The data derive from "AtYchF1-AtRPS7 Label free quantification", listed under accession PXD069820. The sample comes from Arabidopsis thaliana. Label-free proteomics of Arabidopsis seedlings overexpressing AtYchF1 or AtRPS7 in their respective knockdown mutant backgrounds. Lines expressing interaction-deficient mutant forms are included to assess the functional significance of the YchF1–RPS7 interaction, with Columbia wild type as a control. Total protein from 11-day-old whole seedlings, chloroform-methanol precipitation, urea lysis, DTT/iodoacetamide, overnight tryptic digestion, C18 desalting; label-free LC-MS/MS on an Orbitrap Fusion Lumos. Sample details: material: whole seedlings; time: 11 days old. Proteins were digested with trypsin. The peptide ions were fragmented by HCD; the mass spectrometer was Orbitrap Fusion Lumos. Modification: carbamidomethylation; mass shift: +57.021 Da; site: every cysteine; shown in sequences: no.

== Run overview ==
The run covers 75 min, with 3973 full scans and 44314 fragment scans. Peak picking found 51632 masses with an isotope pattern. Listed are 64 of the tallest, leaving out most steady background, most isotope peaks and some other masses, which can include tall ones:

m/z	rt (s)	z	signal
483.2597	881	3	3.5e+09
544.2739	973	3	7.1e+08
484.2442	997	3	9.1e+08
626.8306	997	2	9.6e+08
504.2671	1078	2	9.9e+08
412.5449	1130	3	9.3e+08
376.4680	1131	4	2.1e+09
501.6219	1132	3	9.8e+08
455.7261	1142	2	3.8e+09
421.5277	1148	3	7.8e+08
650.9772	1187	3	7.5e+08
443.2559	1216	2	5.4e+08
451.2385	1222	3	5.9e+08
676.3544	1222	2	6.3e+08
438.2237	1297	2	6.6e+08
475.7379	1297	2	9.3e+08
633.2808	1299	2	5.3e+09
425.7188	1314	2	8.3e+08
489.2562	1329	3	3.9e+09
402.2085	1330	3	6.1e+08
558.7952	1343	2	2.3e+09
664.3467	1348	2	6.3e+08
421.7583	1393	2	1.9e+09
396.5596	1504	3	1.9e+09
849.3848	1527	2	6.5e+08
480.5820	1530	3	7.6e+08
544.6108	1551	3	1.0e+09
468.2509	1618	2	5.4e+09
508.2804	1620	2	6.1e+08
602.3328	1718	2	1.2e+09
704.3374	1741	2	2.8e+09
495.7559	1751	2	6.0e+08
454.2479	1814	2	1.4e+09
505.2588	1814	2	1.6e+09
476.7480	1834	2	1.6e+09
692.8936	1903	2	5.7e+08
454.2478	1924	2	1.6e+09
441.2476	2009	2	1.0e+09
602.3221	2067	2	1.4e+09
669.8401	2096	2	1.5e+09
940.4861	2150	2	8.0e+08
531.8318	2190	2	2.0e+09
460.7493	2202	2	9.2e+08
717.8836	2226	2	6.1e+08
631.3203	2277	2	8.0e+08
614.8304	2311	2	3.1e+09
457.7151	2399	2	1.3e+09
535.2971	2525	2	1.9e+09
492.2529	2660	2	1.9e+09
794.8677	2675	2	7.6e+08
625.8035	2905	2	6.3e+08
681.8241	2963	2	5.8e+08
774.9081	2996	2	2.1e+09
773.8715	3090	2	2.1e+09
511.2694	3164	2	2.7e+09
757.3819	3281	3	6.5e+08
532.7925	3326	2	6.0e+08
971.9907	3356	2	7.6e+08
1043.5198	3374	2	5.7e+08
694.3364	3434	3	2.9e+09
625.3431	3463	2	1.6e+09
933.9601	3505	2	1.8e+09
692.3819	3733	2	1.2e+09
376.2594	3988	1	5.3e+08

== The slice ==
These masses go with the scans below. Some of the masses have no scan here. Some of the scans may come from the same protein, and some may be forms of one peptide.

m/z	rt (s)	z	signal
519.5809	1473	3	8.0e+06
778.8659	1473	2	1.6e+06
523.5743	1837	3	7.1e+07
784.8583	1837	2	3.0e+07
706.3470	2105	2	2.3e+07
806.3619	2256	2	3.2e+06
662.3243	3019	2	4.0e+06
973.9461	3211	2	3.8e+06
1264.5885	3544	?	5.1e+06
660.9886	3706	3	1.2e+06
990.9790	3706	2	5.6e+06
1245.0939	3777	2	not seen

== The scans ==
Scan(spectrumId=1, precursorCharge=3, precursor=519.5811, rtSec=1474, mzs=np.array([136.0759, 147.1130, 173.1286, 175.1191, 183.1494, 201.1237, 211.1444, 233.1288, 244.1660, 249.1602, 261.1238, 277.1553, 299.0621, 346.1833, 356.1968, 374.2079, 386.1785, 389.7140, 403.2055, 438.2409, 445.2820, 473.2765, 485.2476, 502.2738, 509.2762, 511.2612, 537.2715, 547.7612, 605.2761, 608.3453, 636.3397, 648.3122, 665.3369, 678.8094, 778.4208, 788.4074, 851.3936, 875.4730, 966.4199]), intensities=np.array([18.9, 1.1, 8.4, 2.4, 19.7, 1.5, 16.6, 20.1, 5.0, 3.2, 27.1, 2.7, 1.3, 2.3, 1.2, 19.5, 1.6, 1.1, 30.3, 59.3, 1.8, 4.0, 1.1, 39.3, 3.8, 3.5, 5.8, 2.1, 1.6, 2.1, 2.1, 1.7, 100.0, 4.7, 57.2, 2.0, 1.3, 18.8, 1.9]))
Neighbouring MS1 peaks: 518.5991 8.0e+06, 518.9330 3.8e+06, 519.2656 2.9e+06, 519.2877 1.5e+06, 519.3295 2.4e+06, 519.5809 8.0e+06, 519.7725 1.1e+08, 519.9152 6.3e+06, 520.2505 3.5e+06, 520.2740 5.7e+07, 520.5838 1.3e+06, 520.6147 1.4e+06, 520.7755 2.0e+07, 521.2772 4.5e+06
Best candidate: SLFDKDGDGCITTK [high]
Peak identities: 147.1130 [y1] | 173.1286 [a2] | 201.1237 [b2] | 547.7612 [y10^2+] | 605.2761 [y11^2+] | 678.8094 [y12^2+] | 851.3936 [y8] | 966.4199 [y9]

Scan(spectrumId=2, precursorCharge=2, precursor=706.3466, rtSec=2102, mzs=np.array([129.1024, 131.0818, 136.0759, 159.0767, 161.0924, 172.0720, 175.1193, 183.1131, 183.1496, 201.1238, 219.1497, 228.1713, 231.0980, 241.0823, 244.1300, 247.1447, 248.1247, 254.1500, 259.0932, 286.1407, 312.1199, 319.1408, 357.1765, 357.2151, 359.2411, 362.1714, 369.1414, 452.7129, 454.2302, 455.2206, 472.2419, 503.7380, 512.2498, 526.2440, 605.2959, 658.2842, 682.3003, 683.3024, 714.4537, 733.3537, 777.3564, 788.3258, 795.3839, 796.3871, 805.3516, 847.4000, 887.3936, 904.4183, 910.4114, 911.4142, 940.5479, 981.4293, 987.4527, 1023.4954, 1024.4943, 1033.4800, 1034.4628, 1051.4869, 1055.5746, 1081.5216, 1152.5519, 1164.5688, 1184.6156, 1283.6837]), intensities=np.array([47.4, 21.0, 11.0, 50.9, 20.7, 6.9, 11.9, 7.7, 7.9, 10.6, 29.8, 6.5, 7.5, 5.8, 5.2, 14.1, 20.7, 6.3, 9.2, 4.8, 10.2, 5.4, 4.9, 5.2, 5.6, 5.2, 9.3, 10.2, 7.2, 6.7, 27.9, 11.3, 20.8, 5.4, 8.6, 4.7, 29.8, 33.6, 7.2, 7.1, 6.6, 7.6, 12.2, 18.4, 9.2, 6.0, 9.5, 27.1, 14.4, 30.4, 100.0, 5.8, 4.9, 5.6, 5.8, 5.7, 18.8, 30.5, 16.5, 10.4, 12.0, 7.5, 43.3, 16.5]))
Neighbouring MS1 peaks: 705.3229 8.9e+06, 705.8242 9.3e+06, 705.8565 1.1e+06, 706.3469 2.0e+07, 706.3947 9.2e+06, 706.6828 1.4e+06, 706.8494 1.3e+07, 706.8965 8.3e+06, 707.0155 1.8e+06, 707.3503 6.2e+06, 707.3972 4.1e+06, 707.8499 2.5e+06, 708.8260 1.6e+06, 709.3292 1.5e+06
Best candidate: VFDKDQNGFISAA [very high]
Peak identities: 161.0924 [y2] | 219.1497 [a2] | 247.1447 [b2] | 248.1247 [y3] | 319.1408 [internal NGF] | 362.1714 [b3] | 452.7129 [b8^2+] | 526.2440 [b9^2+] | 605.2959 [b5] | 733.3537 [b6] | 847.4000 [b7] | 887.3936 [b8-NH3] | 904.4183 [b8] | 1023.4954 [a9] | 1024.4943 [a9 isotope] | 1033.4800 [b9-H2O] | 1034.4628 [b9-NH3] | 1051.4869 [b9] | 1164.5688 [b10]

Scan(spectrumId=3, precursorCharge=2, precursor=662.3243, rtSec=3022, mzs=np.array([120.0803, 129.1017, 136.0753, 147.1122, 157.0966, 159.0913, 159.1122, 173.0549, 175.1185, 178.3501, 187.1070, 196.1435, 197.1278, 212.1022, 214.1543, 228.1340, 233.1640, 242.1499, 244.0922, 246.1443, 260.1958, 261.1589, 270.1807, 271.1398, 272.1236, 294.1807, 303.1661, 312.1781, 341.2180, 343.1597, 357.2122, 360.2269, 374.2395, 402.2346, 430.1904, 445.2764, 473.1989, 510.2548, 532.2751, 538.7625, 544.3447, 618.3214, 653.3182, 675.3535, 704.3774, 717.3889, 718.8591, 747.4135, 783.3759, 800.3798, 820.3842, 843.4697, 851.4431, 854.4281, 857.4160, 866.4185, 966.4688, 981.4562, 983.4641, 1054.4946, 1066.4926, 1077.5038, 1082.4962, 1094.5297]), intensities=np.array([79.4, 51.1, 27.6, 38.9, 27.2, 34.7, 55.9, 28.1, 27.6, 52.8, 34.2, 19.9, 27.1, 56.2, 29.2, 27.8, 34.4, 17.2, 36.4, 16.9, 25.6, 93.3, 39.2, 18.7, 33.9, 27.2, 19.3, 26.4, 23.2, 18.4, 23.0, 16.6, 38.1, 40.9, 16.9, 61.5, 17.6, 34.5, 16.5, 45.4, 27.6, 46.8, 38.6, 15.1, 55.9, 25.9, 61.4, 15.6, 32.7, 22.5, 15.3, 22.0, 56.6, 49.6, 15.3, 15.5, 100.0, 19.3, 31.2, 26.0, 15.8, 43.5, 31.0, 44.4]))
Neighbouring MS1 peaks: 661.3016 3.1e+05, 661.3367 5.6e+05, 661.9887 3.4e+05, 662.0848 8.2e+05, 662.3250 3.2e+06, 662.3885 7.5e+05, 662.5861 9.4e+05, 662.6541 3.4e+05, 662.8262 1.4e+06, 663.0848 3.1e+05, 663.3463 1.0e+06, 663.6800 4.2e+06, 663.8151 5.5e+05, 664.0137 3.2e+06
Best candidate: QLTDDQISEFK [high]
Peak identities: 120.0803 [F immonium] | 129.1017 [y1-H2O] | 147.1122 [y1] | 214.1543 [a2] | 242.1499 [b2] | 294.1807 [y2] | 303.1661 [y5-H2O^2+] | 510.2548 [y4] | 653.3182 [precursor-H2O^2+] | 866.4185 [y7] | 981.4562 [y8] | 1082.4962 [y9]

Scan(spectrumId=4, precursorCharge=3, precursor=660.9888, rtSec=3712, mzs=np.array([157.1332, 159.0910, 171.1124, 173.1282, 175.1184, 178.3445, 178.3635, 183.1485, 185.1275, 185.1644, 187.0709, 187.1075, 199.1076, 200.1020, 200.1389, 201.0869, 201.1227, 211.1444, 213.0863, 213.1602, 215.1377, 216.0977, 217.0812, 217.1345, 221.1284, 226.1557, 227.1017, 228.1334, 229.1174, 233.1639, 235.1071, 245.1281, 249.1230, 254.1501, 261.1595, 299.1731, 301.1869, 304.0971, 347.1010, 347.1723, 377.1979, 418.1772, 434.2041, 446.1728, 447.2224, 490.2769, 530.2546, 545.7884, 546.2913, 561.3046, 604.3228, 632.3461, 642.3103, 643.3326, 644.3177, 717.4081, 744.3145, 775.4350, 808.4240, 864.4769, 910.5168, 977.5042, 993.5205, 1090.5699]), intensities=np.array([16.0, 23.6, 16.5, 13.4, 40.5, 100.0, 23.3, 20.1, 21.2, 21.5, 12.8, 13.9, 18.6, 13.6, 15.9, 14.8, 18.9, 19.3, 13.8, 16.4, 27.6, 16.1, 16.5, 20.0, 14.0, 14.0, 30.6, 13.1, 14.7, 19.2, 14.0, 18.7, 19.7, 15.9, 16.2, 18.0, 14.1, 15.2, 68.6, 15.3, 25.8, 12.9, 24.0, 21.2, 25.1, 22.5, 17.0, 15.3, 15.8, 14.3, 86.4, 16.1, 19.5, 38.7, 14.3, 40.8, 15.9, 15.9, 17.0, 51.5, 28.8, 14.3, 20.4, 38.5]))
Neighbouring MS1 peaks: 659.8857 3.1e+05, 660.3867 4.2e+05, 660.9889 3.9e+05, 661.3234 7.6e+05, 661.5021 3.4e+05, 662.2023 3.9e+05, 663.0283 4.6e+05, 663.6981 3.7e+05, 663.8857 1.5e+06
Best candidate: ADGNGTIDFPEFLNLMAR [very high]
Peak identities: 175.1184 [y1] | 187.0709 [b2] | 216.0977 [a3] | 377.1979 [y3] | 490.2769 [y4] | 545.7884 [y9^2+] | 546.2913 [y9^2+ isotope] | 604.3228 [y5] | 717.4081 [y6] | 744.3145 [b8] | 864.4769 [y7] | 993.5205 [y8] | 1090.5699 [y9]

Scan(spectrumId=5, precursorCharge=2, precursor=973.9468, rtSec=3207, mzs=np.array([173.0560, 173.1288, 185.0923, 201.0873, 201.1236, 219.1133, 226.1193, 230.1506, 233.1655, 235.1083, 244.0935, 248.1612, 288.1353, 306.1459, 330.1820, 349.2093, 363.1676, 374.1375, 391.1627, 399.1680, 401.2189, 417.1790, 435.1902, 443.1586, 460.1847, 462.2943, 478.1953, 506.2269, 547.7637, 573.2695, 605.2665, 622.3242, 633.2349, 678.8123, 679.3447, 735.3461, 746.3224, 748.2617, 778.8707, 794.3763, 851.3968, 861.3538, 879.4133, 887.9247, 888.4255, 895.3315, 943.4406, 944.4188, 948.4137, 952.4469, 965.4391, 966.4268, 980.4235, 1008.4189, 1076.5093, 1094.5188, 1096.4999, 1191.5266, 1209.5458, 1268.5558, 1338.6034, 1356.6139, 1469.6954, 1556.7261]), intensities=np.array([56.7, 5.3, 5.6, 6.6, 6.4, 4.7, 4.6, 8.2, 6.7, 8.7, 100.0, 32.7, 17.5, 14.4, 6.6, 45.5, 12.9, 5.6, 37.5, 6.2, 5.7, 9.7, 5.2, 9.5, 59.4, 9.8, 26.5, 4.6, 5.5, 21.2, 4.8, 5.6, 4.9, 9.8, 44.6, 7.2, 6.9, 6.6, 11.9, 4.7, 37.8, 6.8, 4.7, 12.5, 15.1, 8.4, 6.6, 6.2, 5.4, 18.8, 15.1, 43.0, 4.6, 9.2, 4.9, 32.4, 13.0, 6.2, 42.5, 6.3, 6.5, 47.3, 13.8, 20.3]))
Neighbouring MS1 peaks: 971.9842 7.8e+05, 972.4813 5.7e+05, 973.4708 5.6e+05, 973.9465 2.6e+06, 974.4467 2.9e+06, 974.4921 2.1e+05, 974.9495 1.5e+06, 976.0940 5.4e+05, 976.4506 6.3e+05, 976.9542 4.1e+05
Against scan 1, this peptide measures about 390.16 Da heavier. The peaks in common include that scan's y8, y9, y10^2+ and y12^2+.
Best candidate: (carb)-EAFSLFDKDGDGCITTK [high]
Peak identities: 173.0560 [b1] | 173.1288 [internal SL-CO] | 201.1236 [internal SL] | 219.1133 [internal AF] | 230.1506 [y2-H2O] | 235.1083 [internal FS] | 244.0935 [b2] | 248.1612 [y2] | 288.1353 [internal AFS-H2O] | 306.1459 [internal AFS] | 349.2093 [y3] | 363.1676 [a3] | 391.1627 [b3] | 460.1847 [b4-H2O] | 462.2943 [y4] | 478.1953 [b4] | 506.2269 [internal FDKD] | 547.7637 [y10^2+] | 573.2695 [b5-H2O] | 622.3242 [y5] | 678.8123 [y12^2+] | 679.3447 [y6] | 735.3461 [y13^2+] | 778.8707 [y14^2+] | 794.3763 [y7] | 851.3968 [y8] | 879.4133 [y16-NH3^2+] | 887.9247 [y16^2+] | 888.4255 [y16^2+ isotope] | 948.4137 [y9-H2O] | 965.4391 [precursor-NH3^2+] | 966.4268 [y9] | 1076.5093 [y10-H2O] | 1094.5188 [y10] | 1096.4999 [b9] | 1191.5266 [y11-H2O] | 1209.5458 [y11] | 1268.5558 [b11] | 1338.6034 [y12-H2O] | 1356.6139 [y12] | 1469.6954 [y13] | 1556.7261 [y14]

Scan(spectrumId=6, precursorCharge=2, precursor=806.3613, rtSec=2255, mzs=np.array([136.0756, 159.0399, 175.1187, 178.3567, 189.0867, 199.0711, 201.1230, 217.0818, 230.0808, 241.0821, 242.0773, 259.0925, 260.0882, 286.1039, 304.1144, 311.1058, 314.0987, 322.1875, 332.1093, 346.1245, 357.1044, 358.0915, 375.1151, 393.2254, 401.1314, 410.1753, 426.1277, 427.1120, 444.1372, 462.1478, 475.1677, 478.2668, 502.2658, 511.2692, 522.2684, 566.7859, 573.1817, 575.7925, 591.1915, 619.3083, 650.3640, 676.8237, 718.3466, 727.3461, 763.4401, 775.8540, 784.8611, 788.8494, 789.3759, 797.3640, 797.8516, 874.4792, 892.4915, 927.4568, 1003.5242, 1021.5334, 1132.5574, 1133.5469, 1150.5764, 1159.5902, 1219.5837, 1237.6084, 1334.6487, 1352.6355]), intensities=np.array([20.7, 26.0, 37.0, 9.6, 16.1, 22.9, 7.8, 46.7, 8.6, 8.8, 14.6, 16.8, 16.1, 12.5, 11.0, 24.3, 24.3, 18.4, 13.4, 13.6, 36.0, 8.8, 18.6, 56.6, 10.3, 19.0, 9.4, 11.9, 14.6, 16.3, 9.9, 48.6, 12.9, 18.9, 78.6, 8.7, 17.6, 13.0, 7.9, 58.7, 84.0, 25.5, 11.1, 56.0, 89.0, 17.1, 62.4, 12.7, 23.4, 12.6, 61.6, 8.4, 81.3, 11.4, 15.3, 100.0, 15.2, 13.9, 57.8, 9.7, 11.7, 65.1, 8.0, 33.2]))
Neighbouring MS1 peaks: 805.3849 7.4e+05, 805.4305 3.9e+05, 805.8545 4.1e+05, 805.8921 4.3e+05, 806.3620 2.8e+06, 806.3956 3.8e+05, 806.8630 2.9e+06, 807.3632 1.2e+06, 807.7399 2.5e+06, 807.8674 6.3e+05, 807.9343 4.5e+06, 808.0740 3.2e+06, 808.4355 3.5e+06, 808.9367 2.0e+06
Best candidate: (carb)-DTDSEEELKEAFR [high]
Peak identities: 159.0399 [b1] | 175.1187 [y1] | 189.0867 [internal TD-CO] | 199.0711 [internal TD-H2O] | 217.0818 [internal TD] | 241.0821 [internal EE-H2O] | 242.0773 [b2-H2O] | 259.0925 [internal EE] | 260.0882 [b2] | 286.1039 [internal TDS-H2O] | 304.1144 [internal TDS] | 314.0987 [internal DSE-H2O] | 322.1875 [y2] | 332.1093 [internal DSE] | 346.1245 [internal SEE] | 357.1044 [b3-H2O] | 375.1151 [b3] | 393.2254 [y3] | 444.1372 [b4-H2O] | 462.1478 [b4] | 475.1677 [internal SEEE] | 502.2658 [y8-H2O^2+] | 511.2692 [y8^2+] | 522.2684 [y4] | 566.7859 [y9-H2O^2+] | 573.1817 [b5-H2O] | 575.7925 [y9^2+] | 591.1915 [b5] | 619.3083 [y10^2+] | 650.3640 [y5] | 676.8237 [y11^2+] | 718.3466 [y12-H2O^2+] | 727.3461 [y12^2+] | 797.3640 [precursor-H2O^2+] | 797.8516 [precursor-NH3^2+] | 874.4792 [y7-H2O] | 892.4915 [y7] | 1003.5242 [y8-H2O] | 1021.5334 [y8] | 1132.5574 [y9-H2O] | 1133.5469 [y9-NH3] | 1150.5764 [y9] | 1237.6084 [y10] | 1352.6355 [y11]

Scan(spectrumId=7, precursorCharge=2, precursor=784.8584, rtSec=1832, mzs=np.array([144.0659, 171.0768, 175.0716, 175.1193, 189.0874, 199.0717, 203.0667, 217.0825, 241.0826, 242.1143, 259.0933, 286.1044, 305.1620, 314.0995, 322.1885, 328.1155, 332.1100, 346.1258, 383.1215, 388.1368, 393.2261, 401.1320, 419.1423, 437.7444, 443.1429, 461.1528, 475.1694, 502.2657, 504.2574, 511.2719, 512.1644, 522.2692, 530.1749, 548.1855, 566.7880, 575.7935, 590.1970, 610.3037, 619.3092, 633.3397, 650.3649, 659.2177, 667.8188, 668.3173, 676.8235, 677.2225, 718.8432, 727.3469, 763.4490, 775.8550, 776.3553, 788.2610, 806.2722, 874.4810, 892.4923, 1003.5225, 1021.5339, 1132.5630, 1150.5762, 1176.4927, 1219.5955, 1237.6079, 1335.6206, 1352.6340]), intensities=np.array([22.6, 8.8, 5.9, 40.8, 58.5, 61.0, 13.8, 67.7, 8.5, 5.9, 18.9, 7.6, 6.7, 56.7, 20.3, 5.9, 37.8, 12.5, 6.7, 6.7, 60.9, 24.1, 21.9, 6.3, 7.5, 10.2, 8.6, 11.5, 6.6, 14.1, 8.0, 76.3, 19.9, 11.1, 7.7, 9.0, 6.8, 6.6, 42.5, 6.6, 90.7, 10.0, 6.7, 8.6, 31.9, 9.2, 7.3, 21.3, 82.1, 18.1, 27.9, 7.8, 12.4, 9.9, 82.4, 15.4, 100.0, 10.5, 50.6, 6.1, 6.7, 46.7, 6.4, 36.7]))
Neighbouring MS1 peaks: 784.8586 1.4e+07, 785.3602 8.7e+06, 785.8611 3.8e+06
Relative to scan 6, this peptide measures about 43.01 Da lighter. Shared peaks include that scan's y8^2+, y9, y9^2+, y10, y10^2+, y11, y11^2+ and y12^2+. Shifted by that mass: scan 6's b2 to 217.0825, b3 to 332.1100, b4 to 419.1423, b5 to 548.1855.
Best candidate: DTDSEEELKEAFR [very high]
Peak identities: 175.0716 [internal DS-CO] | 175.1193 [y1] | 189.0874 [a2] | 199.0717 [b2-H2O] | 203.0667 [internal DS] | 217.0825 [b2] | 241.0826 [internal EE-H2O] | 259.0933 [internal EE] | 305.1620 [y2-NH3] | 314.0995 [b3-H2O] | 322.1885 [y2] | 328.1155 [internal SEE-H2O] | 332.1100 [b3] | 346.1258 [internal SEE] | 388.1368 [internal EEE] | 393.2261 [y3] | 401.1320 [b4-H2O] | 419.1423 [b4] | 437.7444 [y7-H2O^2+] | 461.1528 [internal DSEE] | 475.1694 [internal SEEE] | 502.2657 [y8-H2O^2+] | 504.2574 [y4-H2O] | 511.2719 [y8^2+] | 522.2692 [y4] | 530.1749 [b5-H2O] | 548.1855 [b5] | 566.7880 [y9-H2O^2+] | 575.7935 [y9^2+] | 610.3037 [y10-H2O^2+] | 619.3092 [y10^2+] | 633.3397 [y5-NH3] | 650.3649 [y5] | 659.2177 [b6-H2O] | 667.8188 [y11-H2O^2+] | 668.3173 [y11-H2O^2+ isotope] | 676.8235 [y11^2+] | 677.2225 [b6] | 727.3469 [y12^2+] | 763.4490 [y6] | 775.8550 [precursor-H2O^2+] | 776.3553 [precursor-H2O^2+ isotope] | 788.2610 [b7-H2O] | 806.2722 [b7] | 874.4810 [y7-H2O] | 892.4923 [y7] | 1003.5225 [y8-H2O] | 1021.5339 [y8] | 1132.5630 [y9-H2O] | 1150.5762 [y9] | 1176.4927 [b10] | 1219.5955 [y10-H2O] | 1237.6079 [y10] | 1335.6206 [y11-NH3] | 1352.6340 [y11]

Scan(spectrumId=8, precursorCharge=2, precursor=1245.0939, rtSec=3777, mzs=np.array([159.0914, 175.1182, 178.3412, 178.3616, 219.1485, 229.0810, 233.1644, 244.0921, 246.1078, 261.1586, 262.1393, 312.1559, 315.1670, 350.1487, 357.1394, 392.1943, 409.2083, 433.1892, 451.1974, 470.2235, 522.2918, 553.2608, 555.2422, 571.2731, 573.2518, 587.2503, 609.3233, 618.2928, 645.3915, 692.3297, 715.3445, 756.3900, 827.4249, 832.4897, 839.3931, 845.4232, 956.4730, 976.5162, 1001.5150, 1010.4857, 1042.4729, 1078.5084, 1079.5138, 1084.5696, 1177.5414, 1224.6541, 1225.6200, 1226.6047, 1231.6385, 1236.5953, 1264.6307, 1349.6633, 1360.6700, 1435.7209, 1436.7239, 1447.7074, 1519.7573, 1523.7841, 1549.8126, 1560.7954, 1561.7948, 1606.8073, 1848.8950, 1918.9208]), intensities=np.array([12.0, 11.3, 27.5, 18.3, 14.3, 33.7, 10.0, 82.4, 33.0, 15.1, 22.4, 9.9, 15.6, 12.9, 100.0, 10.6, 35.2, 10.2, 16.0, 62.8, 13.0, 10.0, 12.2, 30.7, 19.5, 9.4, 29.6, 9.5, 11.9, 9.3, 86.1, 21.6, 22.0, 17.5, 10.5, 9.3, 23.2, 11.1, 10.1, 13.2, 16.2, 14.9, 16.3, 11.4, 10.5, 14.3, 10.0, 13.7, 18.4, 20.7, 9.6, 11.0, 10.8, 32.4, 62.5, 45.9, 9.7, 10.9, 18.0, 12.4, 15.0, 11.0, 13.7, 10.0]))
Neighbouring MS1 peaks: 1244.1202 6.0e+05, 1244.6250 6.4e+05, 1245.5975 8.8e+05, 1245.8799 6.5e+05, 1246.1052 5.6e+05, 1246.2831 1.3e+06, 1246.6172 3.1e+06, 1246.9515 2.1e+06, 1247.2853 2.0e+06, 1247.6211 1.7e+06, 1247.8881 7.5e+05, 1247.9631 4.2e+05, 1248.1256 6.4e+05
Best candidate: (ac)-ADQLTDDQISEFKEAFSLFDK [very high]
Peak identities: 229.0810 [b2] | 233.1644 [internal LF-CO] | 244.0921 [internal DQ] | 261.1586 [internal LF] | 262.1393 [y2] | 357.1394 [b3] | 409.2083 [y3] | 470.2235 [b4] | 522.2918 [y4] | 553.2608 [b5-H2O] | 571.2731 [b5] | 609.3233 [y5] | 715.3445 [y12-H2O^2+] | 756.3900 [y6] | 827.4249 [y7] | 956.4730 [y8] | 1010.4857 [y17^2+] | 1042.4729 [b9] | 1084.5696 [y9] | 1231.6385 [y10] | 1360.6700 [y11] | 1447.7074 [y12] | 1560.7954 [y13] | 1561.7948 [y13 isotope] | 1918.9208 [y16]

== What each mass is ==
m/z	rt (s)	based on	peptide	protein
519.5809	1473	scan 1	SLFDKDGDGCITTK	CAM2 (or a close relative)
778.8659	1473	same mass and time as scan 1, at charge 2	SLFDKDGDGCITTK	CAM2 (or a close relative)
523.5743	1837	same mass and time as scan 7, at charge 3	DTDSEEELKEAFR	CAM2 (or a close relative)
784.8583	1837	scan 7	DTDSEEELKEAFR	CAM2 (or a close relative)
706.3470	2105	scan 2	VFDKDQNGFISAA	CAM2 (or a close relative)
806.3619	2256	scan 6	(carb)-DTDSEEELKEAFR	CAM2 (or a close relative)
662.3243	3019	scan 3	QLTDDQISEFK	CAM2 (or a close relative)
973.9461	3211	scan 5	(carb)-EAFSLFDKDGDGCITTK	CAM2 (or a close relative)
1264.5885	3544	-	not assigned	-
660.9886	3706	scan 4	ADGNGTIDFPEFLNLMAR	CAM2 (or a close relative)
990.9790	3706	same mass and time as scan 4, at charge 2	ADGNGTIDFPEFLNLMAR	CAM2 (or a close relative)
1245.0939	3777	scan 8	(ac)-ADQLTDDQISEFKEAFSLFDK	CAM2 (or a close relative)

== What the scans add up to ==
- Scans 1, 2, 3, 4, 5, 6, 7 and 8: 7 peptides of Calmodulin-2 (CAM2, P0DH97). These scans cover residues 2-31, 58-75 and 79-104 of its 149 residues. Each could also come from a close relative.